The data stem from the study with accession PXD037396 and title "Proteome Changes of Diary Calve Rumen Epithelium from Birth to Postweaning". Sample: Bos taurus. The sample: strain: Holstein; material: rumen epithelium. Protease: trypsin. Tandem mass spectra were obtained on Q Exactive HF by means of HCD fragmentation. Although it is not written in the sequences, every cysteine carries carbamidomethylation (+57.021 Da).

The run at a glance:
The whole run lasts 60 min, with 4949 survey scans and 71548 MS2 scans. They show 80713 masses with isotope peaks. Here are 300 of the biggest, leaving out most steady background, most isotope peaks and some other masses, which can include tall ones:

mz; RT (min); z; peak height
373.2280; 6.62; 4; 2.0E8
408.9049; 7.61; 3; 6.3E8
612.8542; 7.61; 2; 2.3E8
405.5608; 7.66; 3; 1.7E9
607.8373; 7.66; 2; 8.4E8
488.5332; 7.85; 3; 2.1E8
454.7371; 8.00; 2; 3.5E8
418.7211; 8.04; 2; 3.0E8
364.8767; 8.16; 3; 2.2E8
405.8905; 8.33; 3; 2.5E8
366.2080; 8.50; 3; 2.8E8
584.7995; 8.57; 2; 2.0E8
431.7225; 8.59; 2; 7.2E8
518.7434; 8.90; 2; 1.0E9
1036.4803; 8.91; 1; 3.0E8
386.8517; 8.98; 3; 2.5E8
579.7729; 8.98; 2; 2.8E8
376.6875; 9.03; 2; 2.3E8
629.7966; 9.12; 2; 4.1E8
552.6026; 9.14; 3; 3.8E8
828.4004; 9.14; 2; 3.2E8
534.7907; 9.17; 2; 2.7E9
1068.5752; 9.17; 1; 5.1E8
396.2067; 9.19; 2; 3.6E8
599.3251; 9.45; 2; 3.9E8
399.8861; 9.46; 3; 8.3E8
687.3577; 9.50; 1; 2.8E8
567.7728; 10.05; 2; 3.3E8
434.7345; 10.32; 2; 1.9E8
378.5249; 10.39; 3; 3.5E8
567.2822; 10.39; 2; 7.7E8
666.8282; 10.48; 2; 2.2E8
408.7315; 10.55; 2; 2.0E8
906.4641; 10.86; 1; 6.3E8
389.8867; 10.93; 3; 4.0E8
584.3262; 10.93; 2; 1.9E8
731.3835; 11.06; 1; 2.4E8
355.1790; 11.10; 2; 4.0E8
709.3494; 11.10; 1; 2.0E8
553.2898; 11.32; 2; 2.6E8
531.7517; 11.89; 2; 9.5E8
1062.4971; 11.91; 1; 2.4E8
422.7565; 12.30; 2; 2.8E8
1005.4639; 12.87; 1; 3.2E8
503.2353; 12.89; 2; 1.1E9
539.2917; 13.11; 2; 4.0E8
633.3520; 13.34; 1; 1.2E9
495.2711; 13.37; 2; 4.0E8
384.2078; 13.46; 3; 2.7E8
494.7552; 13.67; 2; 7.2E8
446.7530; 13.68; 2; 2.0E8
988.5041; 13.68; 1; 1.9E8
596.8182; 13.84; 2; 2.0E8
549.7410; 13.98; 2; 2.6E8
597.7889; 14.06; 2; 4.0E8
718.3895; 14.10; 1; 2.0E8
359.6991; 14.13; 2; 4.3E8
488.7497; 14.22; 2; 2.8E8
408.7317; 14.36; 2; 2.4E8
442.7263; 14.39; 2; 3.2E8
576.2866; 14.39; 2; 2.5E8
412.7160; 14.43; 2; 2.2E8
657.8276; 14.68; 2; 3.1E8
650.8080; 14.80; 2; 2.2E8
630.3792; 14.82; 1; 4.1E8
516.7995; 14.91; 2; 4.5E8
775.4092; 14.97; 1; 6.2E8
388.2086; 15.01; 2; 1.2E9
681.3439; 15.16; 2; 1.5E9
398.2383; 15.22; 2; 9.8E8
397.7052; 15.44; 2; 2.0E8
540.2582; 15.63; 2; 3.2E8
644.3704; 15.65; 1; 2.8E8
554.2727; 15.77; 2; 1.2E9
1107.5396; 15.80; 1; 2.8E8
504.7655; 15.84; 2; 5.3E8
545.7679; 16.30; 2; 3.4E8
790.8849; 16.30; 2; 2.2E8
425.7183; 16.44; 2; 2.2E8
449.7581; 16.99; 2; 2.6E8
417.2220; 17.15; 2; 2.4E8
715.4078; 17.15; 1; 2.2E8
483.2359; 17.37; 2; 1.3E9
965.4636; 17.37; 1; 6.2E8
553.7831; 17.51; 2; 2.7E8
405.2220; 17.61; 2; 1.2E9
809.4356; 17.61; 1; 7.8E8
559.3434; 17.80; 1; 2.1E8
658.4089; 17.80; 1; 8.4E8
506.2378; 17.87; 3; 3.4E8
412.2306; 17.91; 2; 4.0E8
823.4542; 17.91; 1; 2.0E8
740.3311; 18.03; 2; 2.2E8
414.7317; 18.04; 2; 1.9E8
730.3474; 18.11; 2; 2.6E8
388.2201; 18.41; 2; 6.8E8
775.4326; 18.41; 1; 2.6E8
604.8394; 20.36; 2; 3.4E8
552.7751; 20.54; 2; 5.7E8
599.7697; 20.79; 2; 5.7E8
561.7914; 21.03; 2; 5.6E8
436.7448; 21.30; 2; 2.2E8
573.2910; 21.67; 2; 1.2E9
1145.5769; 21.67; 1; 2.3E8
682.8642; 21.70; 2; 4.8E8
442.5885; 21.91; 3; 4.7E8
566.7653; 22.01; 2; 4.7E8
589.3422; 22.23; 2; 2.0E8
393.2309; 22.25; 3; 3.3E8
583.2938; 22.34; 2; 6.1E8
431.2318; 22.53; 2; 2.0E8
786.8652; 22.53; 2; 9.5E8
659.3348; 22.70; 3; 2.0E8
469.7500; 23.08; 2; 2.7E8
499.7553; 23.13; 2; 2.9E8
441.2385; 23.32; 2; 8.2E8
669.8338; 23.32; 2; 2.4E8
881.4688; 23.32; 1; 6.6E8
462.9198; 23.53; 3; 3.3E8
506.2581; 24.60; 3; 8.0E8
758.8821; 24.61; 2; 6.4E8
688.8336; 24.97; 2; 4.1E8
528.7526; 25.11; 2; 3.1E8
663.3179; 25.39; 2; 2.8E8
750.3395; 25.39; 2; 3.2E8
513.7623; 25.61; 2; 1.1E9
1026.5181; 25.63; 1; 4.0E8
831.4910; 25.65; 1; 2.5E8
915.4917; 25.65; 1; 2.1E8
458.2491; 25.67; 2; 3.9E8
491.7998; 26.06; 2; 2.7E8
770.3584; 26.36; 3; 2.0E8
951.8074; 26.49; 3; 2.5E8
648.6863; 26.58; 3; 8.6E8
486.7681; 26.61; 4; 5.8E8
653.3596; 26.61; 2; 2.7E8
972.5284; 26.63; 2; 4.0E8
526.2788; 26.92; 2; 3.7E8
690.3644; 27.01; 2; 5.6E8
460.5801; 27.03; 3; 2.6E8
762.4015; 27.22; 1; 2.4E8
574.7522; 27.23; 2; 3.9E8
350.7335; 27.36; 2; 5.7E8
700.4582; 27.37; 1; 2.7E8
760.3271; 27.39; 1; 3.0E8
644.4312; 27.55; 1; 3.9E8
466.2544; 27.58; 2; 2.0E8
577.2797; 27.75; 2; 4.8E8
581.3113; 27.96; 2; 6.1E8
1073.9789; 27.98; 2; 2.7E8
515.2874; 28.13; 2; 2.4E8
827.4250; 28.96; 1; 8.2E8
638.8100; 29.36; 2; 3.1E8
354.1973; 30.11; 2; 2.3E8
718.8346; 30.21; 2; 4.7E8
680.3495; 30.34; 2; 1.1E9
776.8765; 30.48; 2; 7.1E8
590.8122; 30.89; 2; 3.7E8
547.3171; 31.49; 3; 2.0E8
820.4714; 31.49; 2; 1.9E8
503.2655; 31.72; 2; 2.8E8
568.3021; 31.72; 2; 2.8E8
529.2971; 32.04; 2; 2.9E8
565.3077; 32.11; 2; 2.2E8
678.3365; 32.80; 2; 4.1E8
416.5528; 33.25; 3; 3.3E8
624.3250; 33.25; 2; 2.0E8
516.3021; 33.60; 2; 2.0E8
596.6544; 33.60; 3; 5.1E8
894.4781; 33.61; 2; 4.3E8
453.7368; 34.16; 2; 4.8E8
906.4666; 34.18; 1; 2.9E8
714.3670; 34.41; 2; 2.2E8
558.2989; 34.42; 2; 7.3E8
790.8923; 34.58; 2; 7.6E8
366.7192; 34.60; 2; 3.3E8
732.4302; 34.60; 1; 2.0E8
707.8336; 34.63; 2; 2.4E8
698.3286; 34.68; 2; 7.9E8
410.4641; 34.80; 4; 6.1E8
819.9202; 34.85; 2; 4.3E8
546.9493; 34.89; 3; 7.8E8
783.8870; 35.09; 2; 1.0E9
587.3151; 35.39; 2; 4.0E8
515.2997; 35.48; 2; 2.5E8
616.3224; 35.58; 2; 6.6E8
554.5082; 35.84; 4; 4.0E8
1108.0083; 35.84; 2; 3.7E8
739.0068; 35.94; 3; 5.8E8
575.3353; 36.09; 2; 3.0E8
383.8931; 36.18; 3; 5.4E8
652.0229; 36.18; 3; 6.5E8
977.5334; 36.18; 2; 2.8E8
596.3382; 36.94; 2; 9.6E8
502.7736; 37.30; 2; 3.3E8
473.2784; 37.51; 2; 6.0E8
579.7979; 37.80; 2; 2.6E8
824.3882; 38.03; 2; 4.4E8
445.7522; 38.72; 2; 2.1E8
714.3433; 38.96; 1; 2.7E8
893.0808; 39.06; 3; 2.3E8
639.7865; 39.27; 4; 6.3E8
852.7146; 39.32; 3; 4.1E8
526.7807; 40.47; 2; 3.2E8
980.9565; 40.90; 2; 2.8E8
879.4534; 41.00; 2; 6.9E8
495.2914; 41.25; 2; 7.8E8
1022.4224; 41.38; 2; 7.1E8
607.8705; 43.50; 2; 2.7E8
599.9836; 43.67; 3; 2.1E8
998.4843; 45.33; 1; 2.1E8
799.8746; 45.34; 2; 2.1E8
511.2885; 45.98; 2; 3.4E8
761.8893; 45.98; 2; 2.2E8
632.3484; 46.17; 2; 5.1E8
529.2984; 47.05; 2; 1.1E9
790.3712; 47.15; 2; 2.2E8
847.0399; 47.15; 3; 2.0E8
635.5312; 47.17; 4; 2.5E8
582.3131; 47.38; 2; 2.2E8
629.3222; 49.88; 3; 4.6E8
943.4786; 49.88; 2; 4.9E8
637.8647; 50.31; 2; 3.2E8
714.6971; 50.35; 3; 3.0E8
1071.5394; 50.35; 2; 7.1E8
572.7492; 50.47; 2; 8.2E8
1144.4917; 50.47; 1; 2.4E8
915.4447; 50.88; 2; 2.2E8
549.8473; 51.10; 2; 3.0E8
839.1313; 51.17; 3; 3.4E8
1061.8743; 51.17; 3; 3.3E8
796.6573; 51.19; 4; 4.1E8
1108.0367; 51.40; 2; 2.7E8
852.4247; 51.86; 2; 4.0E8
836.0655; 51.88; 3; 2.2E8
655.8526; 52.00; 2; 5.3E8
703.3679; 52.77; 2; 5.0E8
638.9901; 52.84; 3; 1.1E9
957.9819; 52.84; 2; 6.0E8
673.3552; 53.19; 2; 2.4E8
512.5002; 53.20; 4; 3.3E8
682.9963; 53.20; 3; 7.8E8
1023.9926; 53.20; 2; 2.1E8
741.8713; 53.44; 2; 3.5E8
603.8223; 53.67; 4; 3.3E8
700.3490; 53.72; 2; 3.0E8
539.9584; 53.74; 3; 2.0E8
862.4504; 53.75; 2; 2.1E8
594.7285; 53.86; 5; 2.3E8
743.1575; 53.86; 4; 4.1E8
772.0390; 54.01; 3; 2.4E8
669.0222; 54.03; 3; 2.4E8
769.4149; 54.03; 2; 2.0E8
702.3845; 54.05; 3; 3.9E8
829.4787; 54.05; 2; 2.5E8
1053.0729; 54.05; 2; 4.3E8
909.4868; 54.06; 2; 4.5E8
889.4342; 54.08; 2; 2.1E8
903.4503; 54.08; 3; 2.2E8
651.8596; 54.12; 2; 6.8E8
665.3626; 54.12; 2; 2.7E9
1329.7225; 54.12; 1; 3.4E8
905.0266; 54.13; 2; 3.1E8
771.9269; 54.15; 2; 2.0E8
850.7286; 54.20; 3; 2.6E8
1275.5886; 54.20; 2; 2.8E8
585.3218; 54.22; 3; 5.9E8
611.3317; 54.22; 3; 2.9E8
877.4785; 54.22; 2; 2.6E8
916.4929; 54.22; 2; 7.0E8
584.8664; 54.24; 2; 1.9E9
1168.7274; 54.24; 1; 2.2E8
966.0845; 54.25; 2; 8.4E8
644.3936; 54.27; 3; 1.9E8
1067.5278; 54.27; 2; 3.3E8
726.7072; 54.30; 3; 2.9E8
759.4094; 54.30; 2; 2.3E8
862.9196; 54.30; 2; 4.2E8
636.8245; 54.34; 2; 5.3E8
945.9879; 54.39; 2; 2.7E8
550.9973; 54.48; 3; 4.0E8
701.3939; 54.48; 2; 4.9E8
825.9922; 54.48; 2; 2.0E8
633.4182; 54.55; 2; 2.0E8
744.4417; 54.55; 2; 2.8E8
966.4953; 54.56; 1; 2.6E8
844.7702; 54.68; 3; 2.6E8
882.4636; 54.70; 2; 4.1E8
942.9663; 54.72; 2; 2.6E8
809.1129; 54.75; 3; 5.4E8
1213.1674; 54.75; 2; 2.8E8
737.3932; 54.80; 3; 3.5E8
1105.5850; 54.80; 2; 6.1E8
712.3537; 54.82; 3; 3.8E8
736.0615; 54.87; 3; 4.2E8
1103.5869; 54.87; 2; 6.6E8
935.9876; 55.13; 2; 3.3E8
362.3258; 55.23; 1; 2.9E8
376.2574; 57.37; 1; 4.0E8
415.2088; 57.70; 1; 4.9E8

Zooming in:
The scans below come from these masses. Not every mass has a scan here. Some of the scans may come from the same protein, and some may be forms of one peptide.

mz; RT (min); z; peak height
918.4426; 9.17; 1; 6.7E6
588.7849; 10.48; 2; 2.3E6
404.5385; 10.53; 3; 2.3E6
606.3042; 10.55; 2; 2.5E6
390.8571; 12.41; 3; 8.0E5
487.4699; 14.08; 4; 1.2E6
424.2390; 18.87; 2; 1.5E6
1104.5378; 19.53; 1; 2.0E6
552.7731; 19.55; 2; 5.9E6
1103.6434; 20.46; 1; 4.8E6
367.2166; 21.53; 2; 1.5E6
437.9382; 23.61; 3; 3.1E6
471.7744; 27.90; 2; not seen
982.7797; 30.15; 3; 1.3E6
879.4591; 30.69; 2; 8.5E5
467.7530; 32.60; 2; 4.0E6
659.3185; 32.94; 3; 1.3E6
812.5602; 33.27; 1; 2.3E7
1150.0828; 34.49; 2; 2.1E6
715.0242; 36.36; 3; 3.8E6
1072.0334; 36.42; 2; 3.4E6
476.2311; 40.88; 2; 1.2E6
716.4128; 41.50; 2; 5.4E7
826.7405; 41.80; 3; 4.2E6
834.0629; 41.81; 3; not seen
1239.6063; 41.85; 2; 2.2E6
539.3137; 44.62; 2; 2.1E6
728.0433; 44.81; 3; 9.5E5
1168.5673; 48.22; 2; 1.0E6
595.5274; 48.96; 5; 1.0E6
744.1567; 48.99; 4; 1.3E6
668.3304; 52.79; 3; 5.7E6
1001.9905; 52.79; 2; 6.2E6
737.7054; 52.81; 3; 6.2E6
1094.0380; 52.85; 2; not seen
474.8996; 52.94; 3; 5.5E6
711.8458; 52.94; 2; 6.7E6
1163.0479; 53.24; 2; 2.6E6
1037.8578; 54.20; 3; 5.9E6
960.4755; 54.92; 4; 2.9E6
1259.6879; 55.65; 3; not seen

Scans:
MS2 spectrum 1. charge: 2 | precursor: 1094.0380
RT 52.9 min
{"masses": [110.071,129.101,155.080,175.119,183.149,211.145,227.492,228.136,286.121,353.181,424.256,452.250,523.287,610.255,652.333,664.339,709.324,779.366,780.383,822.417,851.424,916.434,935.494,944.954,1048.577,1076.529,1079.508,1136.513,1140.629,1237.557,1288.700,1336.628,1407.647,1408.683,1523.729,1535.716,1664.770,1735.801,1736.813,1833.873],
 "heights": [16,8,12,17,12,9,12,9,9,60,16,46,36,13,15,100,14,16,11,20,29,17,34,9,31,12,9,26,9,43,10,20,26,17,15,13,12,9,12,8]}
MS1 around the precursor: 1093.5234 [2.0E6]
Best candidate: [-17.0265]-QLQVAEQAVTGYHDPFSGTR (0.90)
Ion assignments:
ion	m/z
y1 +R	175.119
y6	664.339
y7 +D	779.366
y8 +H	916.434
y10 +GY	1136.513
y11 +T	1237.557
y12 +V	1336.628
y13 +A	1407.647
y14 +Q	1535.716
y15 +E	1664.770
y16 +A	1735.801
b3 +[-17.0265]-QLQ	353.181
b4 +V	452.250
b5 +A	523.287
b6 +E	652.333
b7 +Q	780.383
b8 +A	851.424
b13	1408.683
b14 +D	1523.729
a4	424.256
internal QV	228.136
immonium H	110.071
y16 M+1	1736.813

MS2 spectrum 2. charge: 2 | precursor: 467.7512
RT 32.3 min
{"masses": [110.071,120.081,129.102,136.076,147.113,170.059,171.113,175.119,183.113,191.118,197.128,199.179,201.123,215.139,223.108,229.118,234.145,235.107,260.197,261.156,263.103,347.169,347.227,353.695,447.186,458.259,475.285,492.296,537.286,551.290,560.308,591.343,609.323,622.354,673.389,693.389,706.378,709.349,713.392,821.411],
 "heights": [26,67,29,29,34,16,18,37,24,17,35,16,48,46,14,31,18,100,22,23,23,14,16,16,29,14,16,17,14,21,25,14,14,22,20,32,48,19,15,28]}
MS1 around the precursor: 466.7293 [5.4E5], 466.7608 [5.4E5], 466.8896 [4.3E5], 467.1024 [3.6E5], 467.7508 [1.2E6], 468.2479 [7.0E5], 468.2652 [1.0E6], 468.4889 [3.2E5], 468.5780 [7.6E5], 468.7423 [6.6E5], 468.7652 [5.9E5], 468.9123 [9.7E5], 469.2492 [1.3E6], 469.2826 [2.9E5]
Best candidate: LDDVVAFR (0.95)
Ion assignments:
ion	m/z
y1 +R	175.119
y4 +VAF	492.296
y6 +DV	706.378
y6++	353.695
y7 +D	821.411
b2 +LD	229.118
a2	201.123
immonium F	120.081

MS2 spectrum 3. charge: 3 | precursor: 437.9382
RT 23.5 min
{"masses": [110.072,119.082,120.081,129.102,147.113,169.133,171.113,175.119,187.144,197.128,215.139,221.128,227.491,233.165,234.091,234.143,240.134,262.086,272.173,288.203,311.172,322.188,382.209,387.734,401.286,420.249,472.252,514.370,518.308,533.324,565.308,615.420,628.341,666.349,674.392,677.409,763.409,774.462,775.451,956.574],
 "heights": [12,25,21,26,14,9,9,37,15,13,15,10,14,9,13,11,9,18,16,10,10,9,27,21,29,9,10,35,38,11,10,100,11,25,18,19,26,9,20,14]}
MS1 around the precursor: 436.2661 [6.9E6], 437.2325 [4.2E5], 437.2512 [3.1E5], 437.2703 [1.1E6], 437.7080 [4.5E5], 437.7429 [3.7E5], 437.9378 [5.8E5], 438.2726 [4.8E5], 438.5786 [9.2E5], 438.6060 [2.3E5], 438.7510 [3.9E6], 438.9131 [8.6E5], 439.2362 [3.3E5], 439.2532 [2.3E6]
Best candidate: VQKPGIGVISVSK (0.90)
Ion assignments:
ion	m/z
y1 +K	147.113
y2 +S	234.143
y4 +SV	420.249
y5 +I	533.324
y10	956.574
y1-H2O	129.102

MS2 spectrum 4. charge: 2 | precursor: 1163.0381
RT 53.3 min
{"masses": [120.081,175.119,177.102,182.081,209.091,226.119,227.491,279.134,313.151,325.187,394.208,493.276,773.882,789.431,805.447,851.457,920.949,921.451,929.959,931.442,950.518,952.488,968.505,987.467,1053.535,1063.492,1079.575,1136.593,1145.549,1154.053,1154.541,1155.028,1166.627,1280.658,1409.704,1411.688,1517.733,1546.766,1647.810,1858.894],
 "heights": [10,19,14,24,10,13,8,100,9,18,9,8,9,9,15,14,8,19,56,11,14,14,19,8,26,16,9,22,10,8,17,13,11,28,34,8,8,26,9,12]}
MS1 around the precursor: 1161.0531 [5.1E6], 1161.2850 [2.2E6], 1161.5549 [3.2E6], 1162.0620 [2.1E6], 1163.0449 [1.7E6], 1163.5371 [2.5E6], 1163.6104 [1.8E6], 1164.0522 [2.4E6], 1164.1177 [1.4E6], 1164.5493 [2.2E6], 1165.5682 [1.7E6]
Best candidate: GFFDPNTHENLTYMQLLER (0.90)
Ion assignments:
ion	m/z
y1 +R	175.119
y6	789.431
y7 +Y	952.488
y8 +T	1053.535
y9 +L	1166.627
y10 +N	1280.658
y11 +E	1409.704
y12 +H	1546.766
y12++	773.882
y13 +T	1647.810
y15 +PN	1858.894
y15++	929.959
y16++ +D	987.467
y15-H2O++	920.949
y15-NH3++	921.451
a2	177.102
precursor-H2O++	1154.053
precursor-NH3++	1154.541
internal PNT	313.151
immonium F	120.081

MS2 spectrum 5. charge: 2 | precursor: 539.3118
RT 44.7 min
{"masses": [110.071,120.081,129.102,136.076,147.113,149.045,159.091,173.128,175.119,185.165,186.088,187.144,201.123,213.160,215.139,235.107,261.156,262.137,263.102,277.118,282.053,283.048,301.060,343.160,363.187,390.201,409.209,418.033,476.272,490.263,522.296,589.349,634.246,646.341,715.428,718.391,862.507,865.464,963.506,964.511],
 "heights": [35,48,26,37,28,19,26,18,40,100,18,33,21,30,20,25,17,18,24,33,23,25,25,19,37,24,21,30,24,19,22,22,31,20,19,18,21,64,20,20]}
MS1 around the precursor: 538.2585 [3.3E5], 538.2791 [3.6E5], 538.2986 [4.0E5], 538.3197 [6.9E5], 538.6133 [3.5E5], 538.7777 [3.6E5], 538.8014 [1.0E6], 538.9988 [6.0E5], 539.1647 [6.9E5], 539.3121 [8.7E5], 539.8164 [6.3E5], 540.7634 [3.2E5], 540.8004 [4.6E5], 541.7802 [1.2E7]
Best candidate: VIFEIISEK (0.99)
Ion assignments:
ion	m/z
y1 +K	147.113
y3 +SE	363.187
y4 +I	476.272
y5 +I	589.349
y6 +E	718.391
y7 +F	865.464
b2 +VI	213.160
b6	715.428
y1-H2O	129.102
a2	185.165
internal IFE	390.201
immonium F	120.081

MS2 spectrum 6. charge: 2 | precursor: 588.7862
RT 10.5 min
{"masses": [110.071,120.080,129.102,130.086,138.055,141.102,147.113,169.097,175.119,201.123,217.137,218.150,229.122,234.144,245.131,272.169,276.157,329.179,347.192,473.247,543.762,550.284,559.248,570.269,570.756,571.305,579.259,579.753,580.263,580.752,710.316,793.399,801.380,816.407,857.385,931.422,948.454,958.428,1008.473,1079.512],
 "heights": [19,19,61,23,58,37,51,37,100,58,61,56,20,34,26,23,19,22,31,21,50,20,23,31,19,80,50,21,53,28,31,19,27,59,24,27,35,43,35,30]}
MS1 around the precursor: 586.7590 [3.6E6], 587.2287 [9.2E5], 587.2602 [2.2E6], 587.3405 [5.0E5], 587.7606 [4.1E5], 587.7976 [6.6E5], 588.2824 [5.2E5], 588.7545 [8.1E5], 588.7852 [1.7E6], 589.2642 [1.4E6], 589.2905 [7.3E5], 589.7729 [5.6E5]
Best candidate: PANTNCLTASK (0.99)
Ion assignments:
ion	m/z
y1 +K	147.113
y2 +S	234.144
y9	1008.473
y10 +A	1079.512
b2 +PA	169.097
y1-H2O	129.102
y1-NH3	130.086
a2	141.102

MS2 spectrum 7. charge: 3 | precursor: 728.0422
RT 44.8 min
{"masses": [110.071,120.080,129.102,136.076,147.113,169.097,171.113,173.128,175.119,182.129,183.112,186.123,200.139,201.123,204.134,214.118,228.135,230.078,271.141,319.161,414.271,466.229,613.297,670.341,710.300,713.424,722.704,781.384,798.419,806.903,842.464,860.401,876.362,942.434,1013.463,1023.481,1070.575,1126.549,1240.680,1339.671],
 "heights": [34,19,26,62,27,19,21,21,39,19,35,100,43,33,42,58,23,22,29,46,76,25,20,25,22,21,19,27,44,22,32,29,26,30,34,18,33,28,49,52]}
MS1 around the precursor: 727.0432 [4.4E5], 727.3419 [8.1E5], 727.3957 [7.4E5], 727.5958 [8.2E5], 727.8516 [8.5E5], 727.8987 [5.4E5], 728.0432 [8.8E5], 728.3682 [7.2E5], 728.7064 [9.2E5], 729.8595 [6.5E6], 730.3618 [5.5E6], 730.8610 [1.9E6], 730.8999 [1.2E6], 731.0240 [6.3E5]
Best candidate: QVAATVCIN[+0.9840]GANAIHEFPLR (0.50) / QVAATVCINGAN[+0.9840]AIHEFPLR (0.05)
Ion assignments (best match):
ion	m/z
y1 +R	175.119
y6	798.419
y12	1339.671
y12++	670.341
y14++ +CI	806.903
b2 +QV	228.135
a2	200.139
immonium H	110.071
immonium F	120.080

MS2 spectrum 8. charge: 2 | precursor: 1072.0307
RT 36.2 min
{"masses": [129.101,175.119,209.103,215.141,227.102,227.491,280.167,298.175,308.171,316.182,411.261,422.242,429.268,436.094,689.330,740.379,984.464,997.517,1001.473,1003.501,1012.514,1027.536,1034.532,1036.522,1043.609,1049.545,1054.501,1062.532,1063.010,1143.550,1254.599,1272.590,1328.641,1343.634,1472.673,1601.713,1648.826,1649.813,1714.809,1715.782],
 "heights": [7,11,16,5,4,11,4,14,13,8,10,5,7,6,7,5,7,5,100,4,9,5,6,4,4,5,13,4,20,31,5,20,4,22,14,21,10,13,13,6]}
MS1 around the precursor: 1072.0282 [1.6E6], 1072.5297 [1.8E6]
Best candidate: LTTIIEEAEAAPSQGGGASGQR (0.99)
Ion assignments:
ion	m/z
y1 +R	175.119
y8	689.330
y11 +PSQ	1001.473
y13 +AA	1143.550
y14 +E	1272.590
y15 +A	1343.634
y16 +E	1472.673
y17 +E	1601.713
y18 +I	1714.809
b2 +LT	215.141
b3 +T	316.182
b4 +I	429.268
y12-H2O	1054.501
b3-H2O	298.175
b4-H2O	411.261

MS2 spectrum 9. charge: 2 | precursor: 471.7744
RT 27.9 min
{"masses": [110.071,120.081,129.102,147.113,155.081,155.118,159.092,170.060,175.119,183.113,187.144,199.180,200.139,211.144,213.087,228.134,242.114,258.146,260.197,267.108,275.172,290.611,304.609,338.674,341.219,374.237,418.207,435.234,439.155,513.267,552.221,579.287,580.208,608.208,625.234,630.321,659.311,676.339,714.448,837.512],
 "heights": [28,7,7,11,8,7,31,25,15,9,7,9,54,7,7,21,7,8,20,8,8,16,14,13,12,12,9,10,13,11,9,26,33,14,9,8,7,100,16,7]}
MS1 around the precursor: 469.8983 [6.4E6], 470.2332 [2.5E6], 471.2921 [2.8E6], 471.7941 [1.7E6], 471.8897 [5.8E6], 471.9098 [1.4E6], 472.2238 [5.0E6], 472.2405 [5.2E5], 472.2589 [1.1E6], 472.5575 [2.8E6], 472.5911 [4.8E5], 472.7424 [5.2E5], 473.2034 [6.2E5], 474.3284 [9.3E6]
Best candidate: LVQNNLGGK (0.45) / KEPGTRVR (0.10)
Ion assignments (best match):
ion	m/z
y1 +K	147.113
y4 +LGG	374.237
b3 +LVQ	341.219
y1-H2O	129.102

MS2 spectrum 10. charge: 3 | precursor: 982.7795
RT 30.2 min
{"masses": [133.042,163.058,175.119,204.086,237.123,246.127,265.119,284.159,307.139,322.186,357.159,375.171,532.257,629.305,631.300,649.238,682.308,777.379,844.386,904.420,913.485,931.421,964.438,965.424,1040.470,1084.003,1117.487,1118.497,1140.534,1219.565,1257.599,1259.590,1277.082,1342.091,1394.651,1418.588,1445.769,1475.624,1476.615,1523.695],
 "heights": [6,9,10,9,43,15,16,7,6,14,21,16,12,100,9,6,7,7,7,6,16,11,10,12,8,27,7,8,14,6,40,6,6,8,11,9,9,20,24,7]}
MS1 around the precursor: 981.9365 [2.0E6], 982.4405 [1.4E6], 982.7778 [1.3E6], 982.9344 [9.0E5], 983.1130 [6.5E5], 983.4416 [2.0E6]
Best candidate: TYEDGTISSNAANVEHPSCPPNPAYVR (0.90)
Ion assignments:
ion	m/z
y1 +R	175.119
y8	913.485
y11 +PSC	1257.599
y11++	629.305
y12 +H	1394.651
y13 +E	1523.695
y16++ +ANV	904.420
y19++ +SNA	1040.470
y20++ +S	1084.003
y21++ +I	1140.534
y23++ +GT	1219.565
y24++ +D	1277.082
b2 +TY	265.119
y17-NH3++	931.421
b6-H2O	649.238
a2	237.123
immonium C(cam)	133.042

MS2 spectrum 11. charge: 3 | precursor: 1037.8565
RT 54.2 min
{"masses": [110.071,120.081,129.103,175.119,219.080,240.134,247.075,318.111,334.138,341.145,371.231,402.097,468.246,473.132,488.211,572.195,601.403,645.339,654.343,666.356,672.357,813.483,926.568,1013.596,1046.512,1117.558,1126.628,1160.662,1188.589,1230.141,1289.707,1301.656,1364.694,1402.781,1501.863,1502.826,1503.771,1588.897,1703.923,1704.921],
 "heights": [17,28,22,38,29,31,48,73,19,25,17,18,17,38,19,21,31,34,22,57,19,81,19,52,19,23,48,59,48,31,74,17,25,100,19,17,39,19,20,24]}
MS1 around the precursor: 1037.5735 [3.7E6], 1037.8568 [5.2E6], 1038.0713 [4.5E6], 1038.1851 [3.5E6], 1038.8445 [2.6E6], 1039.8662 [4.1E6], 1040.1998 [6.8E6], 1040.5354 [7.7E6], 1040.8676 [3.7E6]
Best candidate: TAFDAFPDQVAIQLN[+0.9840]DTHPSLAIPELMR (0.25) / TAFDAFPDQVAIQLNDTHPSLAIPELMR picked at isotope +1 (0.15) / TAFDAFPDQVAIQ[+0.9840]LNDTHPSLAIPELMR (0.05) / TAFDAFPDQ[+0.9840]VAIQLNDTHPSLAIPELMR (0.05)
Ion assignments (best match):
ion	m/z
y1 +R	175.119
y5	645.339
y10	1126.628
y22++	1230.141
b5-H2O	488.211
immonium H	110.071
immonium F	120.081

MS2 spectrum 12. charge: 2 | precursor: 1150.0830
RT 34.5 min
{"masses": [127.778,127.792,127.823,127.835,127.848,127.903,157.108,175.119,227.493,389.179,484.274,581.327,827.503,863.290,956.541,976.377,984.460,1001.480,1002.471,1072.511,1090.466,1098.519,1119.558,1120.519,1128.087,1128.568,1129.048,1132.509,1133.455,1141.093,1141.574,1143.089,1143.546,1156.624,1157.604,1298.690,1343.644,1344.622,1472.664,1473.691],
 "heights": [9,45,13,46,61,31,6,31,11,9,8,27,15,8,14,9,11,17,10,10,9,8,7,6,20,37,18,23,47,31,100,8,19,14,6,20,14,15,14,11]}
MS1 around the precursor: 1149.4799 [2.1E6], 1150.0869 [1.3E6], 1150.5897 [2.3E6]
Compared with scan 8, the neutral mass is about 156.10 Da heavier. Shared peaks include scan 8's y1, y11, y13, y15 and y16.
Best candidate: RLTTIIEEAEAAPSQGGGASGQR (0.90)
Ion assignments:
ion	m/z
y1 +R	175.119
y11	1001.480
y12 +A	1072.511
y13 +A	1143.546
y15 +AE	1343.644
y16 +E	1472.664
b7	827.503
b8 +E	956.541
b10 +AE	1156.624
b12 +AA	1298.690
y1-H2O	157.108
y11-NH3	984.460
precursor-H2O++	1141.093
precursor-NH3++	1141.574

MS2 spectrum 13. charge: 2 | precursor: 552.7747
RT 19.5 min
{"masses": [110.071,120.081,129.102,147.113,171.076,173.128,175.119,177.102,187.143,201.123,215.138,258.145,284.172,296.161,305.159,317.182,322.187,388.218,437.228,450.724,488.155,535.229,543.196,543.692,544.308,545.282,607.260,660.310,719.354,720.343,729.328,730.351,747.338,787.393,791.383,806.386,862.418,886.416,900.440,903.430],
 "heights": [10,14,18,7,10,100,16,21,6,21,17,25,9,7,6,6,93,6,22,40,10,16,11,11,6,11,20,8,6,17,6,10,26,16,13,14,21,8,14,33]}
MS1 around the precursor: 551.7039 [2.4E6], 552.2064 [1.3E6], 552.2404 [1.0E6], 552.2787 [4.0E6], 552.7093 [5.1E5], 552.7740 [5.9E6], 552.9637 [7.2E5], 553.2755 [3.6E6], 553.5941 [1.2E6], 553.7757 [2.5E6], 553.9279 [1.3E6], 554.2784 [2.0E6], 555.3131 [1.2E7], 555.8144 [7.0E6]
Best candidate: ELAALCQSGR (0.99)
Ion assignments:
ion	m/z
y1 +R	175.119
y5	607.260
y6 +L	720.343
y7 +A	791.383
y8 +A	862.418
b3-H2O	296.161
a2	215.138

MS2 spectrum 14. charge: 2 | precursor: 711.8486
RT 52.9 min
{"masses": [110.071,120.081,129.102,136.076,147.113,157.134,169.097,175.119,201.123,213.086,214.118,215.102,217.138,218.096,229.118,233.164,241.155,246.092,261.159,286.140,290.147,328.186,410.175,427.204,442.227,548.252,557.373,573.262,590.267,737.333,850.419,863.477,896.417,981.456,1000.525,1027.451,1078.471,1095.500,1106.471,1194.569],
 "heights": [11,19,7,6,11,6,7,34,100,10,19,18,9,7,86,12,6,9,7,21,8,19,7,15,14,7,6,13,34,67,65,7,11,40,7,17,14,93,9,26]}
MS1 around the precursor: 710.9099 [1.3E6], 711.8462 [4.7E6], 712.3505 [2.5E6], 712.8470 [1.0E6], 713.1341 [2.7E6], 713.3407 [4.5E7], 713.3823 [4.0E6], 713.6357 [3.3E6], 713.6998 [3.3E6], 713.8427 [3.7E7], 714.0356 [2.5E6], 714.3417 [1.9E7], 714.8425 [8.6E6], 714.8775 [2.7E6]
Best candidate: DLVNMLFYHDR (0.99)
Ion assignments:
ion	m/z
y1 +R	175.119
y2 +D	290.147
y3 +H	427.204
y4 +Y	590.267
y5 +F	737.333
y6 +L	850.419
y7 +M	981.456
y8 +N	1095.500
y8++	548.252
y9 +V	1194.569
b2 +DL	229.118
b3 +V	328.186
b4 +N	442.227
b5 +M	573.262
y3-NH3	410.175
y8-NH3	1078.471
a2	201.123
internal VN	214.118
internal NM-CO	218.096
internal LF-CO	233.164
internal NM	246.092
internal LF	261.159
immonium H	110.071
immonium F	120.081
immonium Y	136.076

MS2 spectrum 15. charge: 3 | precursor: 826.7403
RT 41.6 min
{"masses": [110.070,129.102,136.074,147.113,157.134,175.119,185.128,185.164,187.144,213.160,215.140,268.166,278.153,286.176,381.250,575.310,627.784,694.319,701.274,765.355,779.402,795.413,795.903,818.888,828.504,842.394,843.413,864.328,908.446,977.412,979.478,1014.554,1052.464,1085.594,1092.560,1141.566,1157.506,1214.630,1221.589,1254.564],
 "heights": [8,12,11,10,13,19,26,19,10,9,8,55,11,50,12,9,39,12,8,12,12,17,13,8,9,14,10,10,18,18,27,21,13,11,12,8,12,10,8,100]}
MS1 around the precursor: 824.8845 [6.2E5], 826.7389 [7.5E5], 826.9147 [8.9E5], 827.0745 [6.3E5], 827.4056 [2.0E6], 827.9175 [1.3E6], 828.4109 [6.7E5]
Best candidate: VIPATDLSEQISTAGTEASGTGNMK (0.90)
Ion assignments:
ion	m/z
y1 +K	147.113
y2 +M	278.153
y7	694.319
y8 +A	765.355
y11 +GTE	1052.464
b2 +VI	213.160
b4 +PA	381.250
y1-H2O	129.102
a2	185.164

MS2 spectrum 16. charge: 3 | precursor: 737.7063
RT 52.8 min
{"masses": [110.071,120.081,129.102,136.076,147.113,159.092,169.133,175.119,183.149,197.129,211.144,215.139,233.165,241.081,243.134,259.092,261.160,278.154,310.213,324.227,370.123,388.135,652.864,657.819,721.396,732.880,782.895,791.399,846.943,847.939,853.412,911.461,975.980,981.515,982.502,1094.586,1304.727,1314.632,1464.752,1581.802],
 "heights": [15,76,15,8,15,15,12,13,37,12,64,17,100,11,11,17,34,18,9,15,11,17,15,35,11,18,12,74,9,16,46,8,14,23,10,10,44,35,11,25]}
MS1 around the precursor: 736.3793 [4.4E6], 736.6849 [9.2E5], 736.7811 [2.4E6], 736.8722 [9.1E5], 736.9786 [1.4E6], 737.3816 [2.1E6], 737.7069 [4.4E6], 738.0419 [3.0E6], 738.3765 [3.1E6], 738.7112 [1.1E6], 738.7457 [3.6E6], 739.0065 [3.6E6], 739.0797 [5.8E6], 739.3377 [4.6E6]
Best candidate: FLEEEVCPLLKPYESVMK (0.99)
Ion assignments:
ion	m/z
y1 +K	147.113
y2 +M	278.154
y7	853.412
y8 +K	981.515
y9 +L	1094.586
y11 +PL	1304.727
y11++	652.864
y12 +C	1464.752
y12++	732.880
y14++ +EV	846.943
y15++ +E	911.461
y16++ +E	975.980
b2 +FL	261.160
y1-H2O	129.102
a2	233.165
internal PL-CO	183.149
internal PL	211.144
internal LE-CO	215.139
internal EE-H2O	241.081
internal LE	243.134
internal EE	259.092
internal PLL	324.227
internal EEE-H2O	370.123
internal EEE	388.135
immonium F	120.081
immonium Y	136.076

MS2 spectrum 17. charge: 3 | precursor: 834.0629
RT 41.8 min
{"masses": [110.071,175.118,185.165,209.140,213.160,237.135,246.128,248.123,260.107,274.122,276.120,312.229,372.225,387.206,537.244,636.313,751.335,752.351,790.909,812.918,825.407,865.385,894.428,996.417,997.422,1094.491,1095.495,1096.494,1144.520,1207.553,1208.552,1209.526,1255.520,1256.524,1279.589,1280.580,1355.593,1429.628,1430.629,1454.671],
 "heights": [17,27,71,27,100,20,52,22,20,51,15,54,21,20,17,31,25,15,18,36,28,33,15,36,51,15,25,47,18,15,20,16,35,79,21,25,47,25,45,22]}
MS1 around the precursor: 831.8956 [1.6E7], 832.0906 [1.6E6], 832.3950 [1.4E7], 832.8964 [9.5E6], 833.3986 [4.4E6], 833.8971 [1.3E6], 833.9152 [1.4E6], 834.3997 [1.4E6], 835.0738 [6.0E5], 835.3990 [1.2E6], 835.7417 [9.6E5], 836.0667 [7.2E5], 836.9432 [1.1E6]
Best candidate: none found

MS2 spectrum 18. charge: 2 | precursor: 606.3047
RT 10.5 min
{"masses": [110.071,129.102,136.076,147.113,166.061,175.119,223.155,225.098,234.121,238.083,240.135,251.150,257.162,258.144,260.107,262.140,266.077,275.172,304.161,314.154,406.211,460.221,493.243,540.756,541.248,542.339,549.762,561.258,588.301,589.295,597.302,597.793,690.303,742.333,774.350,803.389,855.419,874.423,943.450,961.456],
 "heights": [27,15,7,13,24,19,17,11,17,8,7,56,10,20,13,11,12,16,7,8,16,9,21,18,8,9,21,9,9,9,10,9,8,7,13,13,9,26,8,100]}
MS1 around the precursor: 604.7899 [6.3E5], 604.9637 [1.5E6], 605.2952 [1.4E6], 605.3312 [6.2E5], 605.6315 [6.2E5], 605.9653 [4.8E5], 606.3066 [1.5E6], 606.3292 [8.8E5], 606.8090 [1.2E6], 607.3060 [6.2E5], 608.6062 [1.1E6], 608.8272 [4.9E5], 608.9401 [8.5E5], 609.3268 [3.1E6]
Best candidate: LHSALEQEER (0.99)
Ion assignments:
ion	m/z
y1 +R	175.119
y2 +E	304.161
y4 +QE	561.258
y5 +E	690.303
y6 +L	803.389
y7 +A	874.423
y8 +S	961.456
y9++ +H	549.762
b2 +LH	251.150
y8-H2O	943.450
y9-H2O++	540.756
y9-NH3++	541.248
a2	223.155
precursor-H2O++	597.302
precursor-NH3++	597.793
internal HS	225.098
immonium H	110.071

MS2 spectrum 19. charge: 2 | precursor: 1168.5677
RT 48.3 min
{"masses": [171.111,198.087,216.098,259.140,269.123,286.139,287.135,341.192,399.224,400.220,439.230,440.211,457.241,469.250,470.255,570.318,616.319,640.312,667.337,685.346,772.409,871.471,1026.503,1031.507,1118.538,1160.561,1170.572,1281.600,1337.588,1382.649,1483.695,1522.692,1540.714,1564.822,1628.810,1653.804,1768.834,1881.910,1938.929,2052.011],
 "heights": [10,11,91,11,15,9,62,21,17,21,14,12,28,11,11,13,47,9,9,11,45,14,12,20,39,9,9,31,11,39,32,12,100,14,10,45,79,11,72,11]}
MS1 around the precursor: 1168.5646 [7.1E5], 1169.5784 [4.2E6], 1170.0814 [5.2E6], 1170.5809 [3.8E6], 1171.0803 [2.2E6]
Best candidate: AVTGYTDPYTGEQISLFQAM[+15.9949]K (0.60)
Ion assignments:
ion	m/z
y5	640.312
y14	1628.810
b2 +AV	171.111

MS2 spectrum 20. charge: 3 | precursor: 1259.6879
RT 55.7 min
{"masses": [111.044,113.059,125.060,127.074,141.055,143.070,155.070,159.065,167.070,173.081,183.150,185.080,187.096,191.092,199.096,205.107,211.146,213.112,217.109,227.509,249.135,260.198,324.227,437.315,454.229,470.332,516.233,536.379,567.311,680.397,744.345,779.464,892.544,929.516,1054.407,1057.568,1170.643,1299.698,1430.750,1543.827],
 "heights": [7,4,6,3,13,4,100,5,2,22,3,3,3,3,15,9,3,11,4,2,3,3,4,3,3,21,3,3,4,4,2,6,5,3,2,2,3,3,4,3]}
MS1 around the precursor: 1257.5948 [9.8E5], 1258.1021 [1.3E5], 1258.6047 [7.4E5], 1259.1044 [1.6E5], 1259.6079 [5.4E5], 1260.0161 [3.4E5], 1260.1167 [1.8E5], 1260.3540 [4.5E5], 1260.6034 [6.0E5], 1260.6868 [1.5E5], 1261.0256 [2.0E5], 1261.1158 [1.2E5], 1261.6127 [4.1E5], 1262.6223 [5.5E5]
Best candidate: DQPIILVLLDITPMMGVLDGVLMELQDCALPLLK (0.90)
Ion assignments:
ion	m/z
y2 +LK	260.198
y4 +PL	470.332
y8	929.516
y9 +Q	1057.568
y10 +L	1170.643
y11 +E	1299.698
y12 +M	1430.750
y13 +L	1543.827
b4	454.229
b5 +I	567.311
b6 +L	680.397
b7 +V	779.464
b8 +L	892.544
internal PII	324.227
internal PIIL	437.315
internal PMMGV	516.233
internal PIILV	536.379

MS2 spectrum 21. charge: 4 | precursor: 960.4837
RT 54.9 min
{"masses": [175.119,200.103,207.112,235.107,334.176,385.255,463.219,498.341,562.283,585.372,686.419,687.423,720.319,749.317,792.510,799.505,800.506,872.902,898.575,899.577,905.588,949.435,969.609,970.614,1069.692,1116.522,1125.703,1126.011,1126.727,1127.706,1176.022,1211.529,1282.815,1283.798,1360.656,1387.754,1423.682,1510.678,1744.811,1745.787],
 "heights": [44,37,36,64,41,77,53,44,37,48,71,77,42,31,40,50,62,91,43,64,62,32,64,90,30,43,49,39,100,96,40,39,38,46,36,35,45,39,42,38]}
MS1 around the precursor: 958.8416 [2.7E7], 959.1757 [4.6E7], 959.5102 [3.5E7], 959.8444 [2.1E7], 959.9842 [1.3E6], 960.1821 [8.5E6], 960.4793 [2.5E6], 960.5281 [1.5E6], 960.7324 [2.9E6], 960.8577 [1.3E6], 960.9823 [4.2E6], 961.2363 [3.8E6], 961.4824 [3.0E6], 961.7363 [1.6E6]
Best candidate: LLGPGVALALLEAQAATGTMTDPHSLETMSLDEAVCR (0.90)
Ion assignments:
ion	m/z
y1 +R	175.119
y6	749.317
y8 +SL	949.435
y12	1423.682
y13 +S	1510.678
y15 +PH	1744.811
y15++	872.902
y21++	1176.022
y22++ +A	1211.529
b9	792.510
b10 +L	905.588

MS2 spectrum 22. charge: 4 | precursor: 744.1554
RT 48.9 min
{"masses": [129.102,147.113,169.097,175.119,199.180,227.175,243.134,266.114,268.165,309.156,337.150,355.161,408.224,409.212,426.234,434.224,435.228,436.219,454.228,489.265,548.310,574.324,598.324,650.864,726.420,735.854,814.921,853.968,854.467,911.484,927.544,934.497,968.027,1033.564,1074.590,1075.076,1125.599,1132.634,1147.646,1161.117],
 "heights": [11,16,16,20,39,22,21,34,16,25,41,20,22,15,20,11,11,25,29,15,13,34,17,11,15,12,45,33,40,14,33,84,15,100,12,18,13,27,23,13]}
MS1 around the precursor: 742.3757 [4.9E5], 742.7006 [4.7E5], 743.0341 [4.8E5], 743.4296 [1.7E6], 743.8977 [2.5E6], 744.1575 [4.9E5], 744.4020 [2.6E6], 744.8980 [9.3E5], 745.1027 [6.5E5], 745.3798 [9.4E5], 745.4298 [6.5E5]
Best candidate: LLEAQVATGGVIDPTGHHHLPMLVALQR (0.90)
Ion assignments:
ion	m/z
y1 +R	175.119
y8	927.544
y12++	726.420
y15++ +PTG	853.968
y16++ +D	911.484
y17++ +I	968.027
y20++ +GGV	1074.590
b2 +LL	227.175
a2	199.180
y15++ M+1	854.467

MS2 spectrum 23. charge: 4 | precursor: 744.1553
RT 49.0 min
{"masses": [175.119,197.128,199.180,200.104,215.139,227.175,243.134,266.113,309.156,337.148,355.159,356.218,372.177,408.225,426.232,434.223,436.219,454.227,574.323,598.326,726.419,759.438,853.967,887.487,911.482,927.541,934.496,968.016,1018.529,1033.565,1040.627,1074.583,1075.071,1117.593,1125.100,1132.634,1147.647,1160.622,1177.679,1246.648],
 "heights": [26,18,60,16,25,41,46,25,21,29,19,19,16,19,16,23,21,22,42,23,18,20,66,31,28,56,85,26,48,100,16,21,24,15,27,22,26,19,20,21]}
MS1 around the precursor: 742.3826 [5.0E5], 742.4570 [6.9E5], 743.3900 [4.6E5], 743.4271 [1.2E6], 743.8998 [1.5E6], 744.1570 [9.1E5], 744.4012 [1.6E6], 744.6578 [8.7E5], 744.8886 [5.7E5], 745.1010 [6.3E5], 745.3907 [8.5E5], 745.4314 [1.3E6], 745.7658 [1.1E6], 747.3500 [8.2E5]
Same precursor as scan 22 and at about the same time. The peaks in common include that scan's b2, y1, y8, y15++, y16++, y17++ and y20++.
Best candidate: LLEAQVATGGVIDPTGHHHLPMLVALQR (0.90)
Ion assignments:
ion	m/z
y1 +R	175.119
y8	927.541
y9 +L	1040.627
y10 +H	1177.679
y15++	853.967
y16++ +D	911.482
y17++ +I	968.016
y20++ +GGV	1074.583
y21++ +T	1125.100
y22++ +A	1160.622
b2 +LL	227.175
b3 +E	356.218
a2	199.180

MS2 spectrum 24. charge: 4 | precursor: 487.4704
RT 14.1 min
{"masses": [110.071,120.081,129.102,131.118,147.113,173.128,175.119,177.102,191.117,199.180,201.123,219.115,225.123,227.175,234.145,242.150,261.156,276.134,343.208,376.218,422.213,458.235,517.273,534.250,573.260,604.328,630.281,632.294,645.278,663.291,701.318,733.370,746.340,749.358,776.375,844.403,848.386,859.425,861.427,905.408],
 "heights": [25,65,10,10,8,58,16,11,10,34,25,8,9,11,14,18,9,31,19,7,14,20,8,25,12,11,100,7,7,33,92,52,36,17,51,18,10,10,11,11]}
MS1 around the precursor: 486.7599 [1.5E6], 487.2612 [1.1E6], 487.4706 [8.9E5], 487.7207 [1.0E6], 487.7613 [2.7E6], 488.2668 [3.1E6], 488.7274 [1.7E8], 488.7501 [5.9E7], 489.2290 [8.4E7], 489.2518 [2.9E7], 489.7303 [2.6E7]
Best candidate: HDVMAHVHTFAHCCPK (0.60)
Ion assignments:
ion	m/z
y1 +K	147.113
y15++	905.408
y1-H2O	129.102
immonium H	110.071
immonium F	120.081

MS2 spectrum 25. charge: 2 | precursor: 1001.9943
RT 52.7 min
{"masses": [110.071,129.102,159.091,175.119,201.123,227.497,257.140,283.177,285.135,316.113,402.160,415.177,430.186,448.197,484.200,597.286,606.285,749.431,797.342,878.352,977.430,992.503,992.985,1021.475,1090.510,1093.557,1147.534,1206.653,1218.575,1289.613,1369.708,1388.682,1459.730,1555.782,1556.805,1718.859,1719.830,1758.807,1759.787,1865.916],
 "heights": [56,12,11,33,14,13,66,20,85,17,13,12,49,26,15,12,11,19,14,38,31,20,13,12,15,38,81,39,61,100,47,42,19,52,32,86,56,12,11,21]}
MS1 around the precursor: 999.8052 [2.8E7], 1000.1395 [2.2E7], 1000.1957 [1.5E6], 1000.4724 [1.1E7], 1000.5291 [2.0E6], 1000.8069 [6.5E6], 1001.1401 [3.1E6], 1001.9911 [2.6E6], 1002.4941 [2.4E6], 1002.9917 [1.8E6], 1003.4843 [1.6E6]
Best candidate: LSVDEAVAAGLVGEEMQER (0.99)
Ion assignments:
ion	m/z
y1 +R	175.119
y7	878.352
y8 +V	977.430
y9 +L	1090.510
y10 +G	1147.534
y11 +A	1218.575
y12 +A	1289.613
y13 +V	1388.682
y14 +A	1459.730
b2 +LS	201.123
b6-H2O	597.286
precursor-H2O++	992.985
internal DEA	316.113
Likely co-fragmented peptide: HFYWYLTNEGIQYLR [z=2] - b2 285.135, b3 448.197, y6 749.431, b5 797.342, y9 1093.557, y11 1369.708, y12 1555.782, y13 1718.859, y14 1865.916

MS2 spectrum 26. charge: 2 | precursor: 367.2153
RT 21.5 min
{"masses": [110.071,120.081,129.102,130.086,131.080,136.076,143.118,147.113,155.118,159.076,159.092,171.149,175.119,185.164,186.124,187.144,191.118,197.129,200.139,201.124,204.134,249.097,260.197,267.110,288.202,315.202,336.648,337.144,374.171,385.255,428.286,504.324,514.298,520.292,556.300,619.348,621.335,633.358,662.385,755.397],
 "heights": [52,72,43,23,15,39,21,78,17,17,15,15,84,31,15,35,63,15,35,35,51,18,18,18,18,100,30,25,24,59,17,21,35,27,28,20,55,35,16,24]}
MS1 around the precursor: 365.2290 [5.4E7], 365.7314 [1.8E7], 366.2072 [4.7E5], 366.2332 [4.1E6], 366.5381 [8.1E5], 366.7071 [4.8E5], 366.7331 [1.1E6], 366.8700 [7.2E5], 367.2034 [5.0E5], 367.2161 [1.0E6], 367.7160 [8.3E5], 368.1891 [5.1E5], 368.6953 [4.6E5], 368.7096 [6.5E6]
Best candidate: ASFLPAK (0.99)
Ion assignments:
ion	m/z
y1 +K	147.113
y3 +PA	315.202
y4 +L	428.286
y6 +SF	662.385
b2 +AS	159.076
y1-H2O	129.102
y1-NH3	130.086
y2-H2O	200.139
y2-NH3	201.124
a2	131.080
immonium F	120.081

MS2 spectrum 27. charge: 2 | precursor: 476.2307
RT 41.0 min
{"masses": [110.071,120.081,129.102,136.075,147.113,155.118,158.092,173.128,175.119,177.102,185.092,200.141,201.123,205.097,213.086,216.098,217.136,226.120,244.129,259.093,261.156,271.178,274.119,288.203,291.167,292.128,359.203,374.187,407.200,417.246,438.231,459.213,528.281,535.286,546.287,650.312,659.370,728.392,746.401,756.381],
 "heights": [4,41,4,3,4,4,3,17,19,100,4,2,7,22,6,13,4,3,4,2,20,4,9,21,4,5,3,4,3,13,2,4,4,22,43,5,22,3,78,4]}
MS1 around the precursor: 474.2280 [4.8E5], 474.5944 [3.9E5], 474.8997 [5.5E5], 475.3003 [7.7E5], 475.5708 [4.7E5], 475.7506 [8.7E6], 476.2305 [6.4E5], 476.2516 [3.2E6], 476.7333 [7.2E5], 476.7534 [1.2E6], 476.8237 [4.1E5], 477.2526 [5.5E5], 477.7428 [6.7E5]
Best candidate: GFPDPFSGK (0.99)
Ion assignments:
ion	m/z
y1 +K	147.113
y3 +SG	291.167
y4 +F	438.231
y5 +P	535.286
y6 +D	650.312
y7++ +P	374.187
b2 +GF	205.097
y1-H2O	129.102
a2	177.102
immonium F	120.081
Likely co-fragmented peptide: GFSLEELR [z=2] - y1 175.119, y2 288.203, b3 292.128, y3 417.246, y4 546.287, y5 659.370, y6 746.401

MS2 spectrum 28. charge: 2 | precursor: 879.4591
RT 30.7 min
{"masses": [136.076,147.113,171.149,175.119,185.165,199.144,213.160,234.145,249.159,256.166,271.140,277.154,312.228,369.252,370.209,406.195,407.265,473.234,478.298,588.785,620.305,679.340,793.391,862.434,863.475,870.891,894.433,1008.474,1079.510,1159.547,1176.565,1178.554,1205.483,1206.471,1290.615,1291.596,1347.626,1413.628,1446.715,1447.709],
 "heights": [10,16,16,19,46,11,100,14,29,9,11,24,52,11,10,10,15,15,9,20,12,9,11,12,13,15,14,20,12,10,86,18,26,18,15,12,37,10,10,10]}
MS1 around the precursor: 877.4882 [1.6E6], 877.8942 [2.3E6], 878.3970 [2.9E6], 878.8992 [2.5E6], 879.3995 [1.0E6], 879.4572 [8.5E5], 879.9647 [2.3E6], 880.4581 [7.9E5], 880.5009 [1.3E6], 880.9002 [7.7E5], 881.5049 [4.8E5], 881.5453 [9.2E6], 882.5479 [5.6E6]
Against scan 6, this peptide measures about 581.35 Da heavier. The peaks in common include scan 6's y1, y2, y9 and y10.
Best candidate: VIVVGNPANTNCLTASK (0.99)
Ion assignments:
ion	m/z
y1 +K	147.113
y2 +S	234.145
y6	679.340
y7 +N	793.391
y8 +T	894.433
y9 +N	1008.474
y10 +A	1079.510
y11 +P	1176.565
y11++	588.785
y12 +N	1290.615
y13 +G	1347.626
y14 +V	1446.715
b2 +VI	213.160
b3 +V	312.228
y11-NH3	1159.547
a2	185.165
internal VV-CO	171.149
internal VV	199.144
internal VVG	256.166
internal VGN	271.140
internal IVVG	369.252
internal VVGN	370.209
y14 M+1	1447.709

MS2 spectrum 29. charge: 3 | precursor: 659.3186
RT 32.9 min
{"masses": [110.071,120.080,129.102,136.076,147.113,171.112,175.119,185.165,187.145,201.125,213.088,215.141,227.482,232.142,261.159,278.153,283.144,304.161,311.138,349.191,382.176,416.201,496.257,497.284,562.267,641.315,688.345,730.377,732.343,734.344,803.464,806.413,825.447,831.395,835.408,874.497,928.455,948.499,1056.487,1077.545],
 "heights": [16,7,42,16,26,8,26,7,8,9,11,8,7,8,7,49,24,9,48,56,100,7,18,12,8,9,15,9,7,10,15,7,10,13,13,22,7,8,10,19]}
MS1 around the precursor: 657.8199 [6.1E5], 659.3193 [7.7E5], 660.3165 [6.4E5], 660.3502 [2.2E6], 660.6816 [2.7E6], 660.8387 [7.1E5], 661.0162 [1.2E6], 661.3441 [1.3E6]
Best candidate: KAEATASALVDADADLEER picked at isotope +1 (0.60) / KDNRGNLLQCICTGNGR (0.05)
Ion assignments (best match):
ion	m/z
y1 +R	175.119
y2 +E	304.161
y6	732.343
b8	730.377
b7-H2O	641.315
b9-H2O	825.447

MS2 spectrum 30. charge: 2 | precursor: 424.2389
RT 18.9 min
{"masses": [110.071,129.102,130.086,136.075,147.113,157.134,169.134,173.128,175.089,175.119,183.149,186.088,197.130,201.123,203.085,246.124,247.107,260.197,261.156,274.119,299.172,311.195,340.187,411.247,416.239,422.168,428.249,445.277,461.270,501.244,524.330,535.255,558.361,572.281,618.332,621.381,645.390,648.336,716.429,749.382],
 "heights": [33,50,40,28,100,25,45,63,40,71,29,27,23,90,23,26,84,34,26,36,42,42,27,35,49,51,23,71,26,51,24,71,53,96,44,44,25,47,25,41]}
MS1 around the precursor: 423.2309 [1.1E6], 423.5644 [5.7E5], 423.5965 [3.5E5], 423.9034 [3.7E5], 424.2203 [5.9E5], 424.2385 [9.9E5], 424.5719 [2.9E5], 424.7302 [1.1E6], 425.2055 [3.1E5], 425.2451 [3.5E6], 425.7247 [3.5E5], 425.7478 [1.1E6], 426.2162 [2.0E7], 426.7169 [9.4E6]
Best candidate: MAALTVGGK (0.99)
Ion assignments:
ion	m/z
y1 +K	147.113
y3 +GG	261.156
y5 +TV	461.270
y7 +AL	645.390
y8 +A	716.429
b2 +MA	203.085
b3 +A	274.119
y1-H2O	129.102
y1-NH3	130.086
a2	175.089
a3	246.124

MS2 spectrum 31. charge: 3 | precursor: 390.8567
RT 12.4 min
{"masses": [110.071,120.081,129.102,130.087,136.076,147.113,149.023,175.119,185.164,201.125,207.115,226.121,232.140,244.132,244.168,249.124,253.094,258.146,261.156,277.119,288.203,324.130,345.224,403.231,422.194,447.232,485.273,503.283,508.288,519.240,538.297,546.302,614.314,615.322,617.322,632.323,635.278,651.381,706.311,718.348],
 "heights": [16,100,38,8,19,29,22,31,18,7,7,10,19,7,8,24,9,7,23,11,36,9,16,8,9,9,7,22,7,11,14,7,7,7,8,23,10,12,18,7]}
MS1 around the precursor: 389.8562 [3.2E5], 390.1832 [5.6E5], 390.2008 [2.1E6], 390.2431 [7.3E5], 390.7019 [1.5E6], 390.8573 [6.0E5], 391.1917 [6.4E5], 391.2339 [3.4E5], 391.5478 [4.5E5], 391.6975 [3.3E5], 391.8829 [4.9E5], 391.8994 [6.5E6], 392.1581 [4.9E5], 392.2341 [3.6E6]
Best candidate: VLDHAMEAER (0.90)
Ion assignments:
ion	m/z
y1 +R	175.119
y5	635.278
y6 +A	706.311
y7++ +H	422.194
b4-H2O	447.232
a2	185.164
immonium H	110.071

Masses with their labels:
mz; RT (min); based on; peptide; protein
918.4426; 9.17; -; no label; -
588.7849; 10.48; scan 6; PANTNCLTASK; MDH1
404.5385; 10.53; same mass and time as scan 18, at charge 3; LHSALEQEER; DDX31
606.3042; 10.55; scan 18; LHSALEQEER; DDX31
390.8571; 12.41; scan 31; VLDHAMEAER; SPTBN2
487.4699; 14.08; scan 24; HDVMAHVHTFAHCCPK (uncertain); ADSL, if the peptide is right
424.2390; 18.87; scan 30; MAALTVGGK; MRPL3
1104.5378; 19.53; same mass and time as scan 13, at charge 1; ELAALCQSGR; EPPK1
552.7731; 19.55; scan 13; ELAALCQSGR; EPPK1
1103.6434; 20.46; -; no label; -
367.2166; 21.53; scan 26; ASFLPAK; DDX31
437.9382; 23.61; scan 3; VQKPGIGVISVSK; Bile acid-CoA:amino acid N-acyltransferase (F1MBX4)
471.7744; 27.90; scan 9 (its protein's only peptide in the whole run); LVQNNLGGK (only a guess); ZMYM6, if the peptide is right (rests on one peptide)
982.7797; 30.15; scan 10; TYEDGTISSNAANVEHPSCPPNPAYVR; STARD5
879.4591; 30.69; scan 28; VIVVGNPANTNCLTASK; MDH1
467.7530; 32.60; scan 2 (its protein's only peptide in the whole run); LDDVVAFR; GAL3ST2 (rests on one peptide)
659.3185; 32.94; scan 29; KAEATASALVDADADLEER picked at isotope +1 (uncertain); CHMP2A, if the peptide is right
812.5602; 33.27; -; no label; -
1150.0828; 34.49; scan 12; RLTTIIEEAEAAPSQGGGASGQR; EPPK1
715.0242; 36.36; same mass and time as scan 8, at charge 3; LTTIIEEAEAAPSQGGGASGQR; EPPK1
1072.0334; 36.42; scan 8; LTTIIEEAEAAPSQGGGASGQR; EPPK1
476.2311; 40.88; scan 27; GFPDPFSGK; EPPK1
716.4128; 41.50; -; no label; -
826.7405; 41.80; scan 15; VIPATDLSEQISTAGTEASGTGNMK; PYGL
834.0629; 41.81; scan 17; no label; -
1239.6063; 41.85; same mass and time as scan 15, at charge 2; VIPATDLSEQISTAGTEASGTGNMK; PYGL
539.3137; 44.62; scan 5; VIFEIISEK; EPPK1
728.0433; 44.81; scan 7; QVAATVCIN[+0.9840]GANAIHEFPLR (uncertain); Bile acid-CoA:amino acid N-acyltransferase (F1MBX4), if the peptide is right
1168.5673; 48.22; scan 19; AVTGYTDPYTGEQISLFQAM[+15.9949]K (uncertain); EPPK1, if the peptide is right
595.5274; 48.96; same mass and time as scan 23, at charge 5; LLEAQVATGGVIDPTGHHHLPMLVALQR; EPPK1
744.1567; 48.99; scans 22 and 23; LLEAQVATGGVIDPTGHHHLPMLVALQR; EPPK1
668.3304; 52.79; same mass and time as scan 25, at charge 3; LSVDEAVAAGLVGEEMQER; EPPK1
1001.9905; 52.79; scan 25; LSVDEAVAAGLVGEEMQER; EPPK1
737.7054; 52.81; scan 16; FLEEEVCPLLKPYESVMK; ADSL
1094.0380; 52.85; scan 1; [-17.0265]-QLQVAEQAVTGYHDPFSGTR; EPPK1
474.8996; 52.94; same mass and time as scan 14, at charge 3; DLVNMLFYHDR; PYGL
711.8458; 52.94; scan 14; DLVNMLFYHDR; PYGL
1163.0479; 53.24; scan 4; GFFDPNTHENLTYMQLLER; EPPK1
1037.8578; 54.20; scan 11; TAFDAFPDQVAIQLN[+0.9840]DTHPSLAIPELMR (only a guess); PYGL, if the peptide is right
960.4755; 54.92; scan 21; LLGPGVALALLEAQAATGTMTDPHSLETMSLDEAVCR; EPPK1
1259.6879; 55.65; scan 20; DQPIILVLLDITPMMGVLDGVLMELQDCALPLLK; MDH1

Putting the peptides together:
- Scans 1, 4, 5, 8, 12, 13, 21, 22, 23, 25 and 27: 10 peptides of Epiplakin 1 (EPPK1, A0A3Q1LMV9). These scans cover residues 354-373, 766-784, 954-990, 1010-1018, 1039-1066, 1484-1493, 1947-1965, 2155-2163 and 2563-2585 of its 3449 residues. Scan 19 may belong here too.
- Scans 6, 20 and 28: 3 peptides of Malate dehydrogenase, cytoplasmic (MDH1, Q3T145). These scans cover residues 33-66 and 126-142 of its 334 residues.
- Scans 14 and 15: 2 peptides of Glycogen phosphorylase, liver form (PYGL, Q0VCM4). These scans cover residues 657-681 and 761-771 of its 851 residues. Scan 11 may belong here too.
- Scans 18 and 26: 2 peptides of ATP-dependent RNA helicase (DDX31, A0AAA9RRF7). These scans cover residues 56-62 and 460-469 of its 736 residues.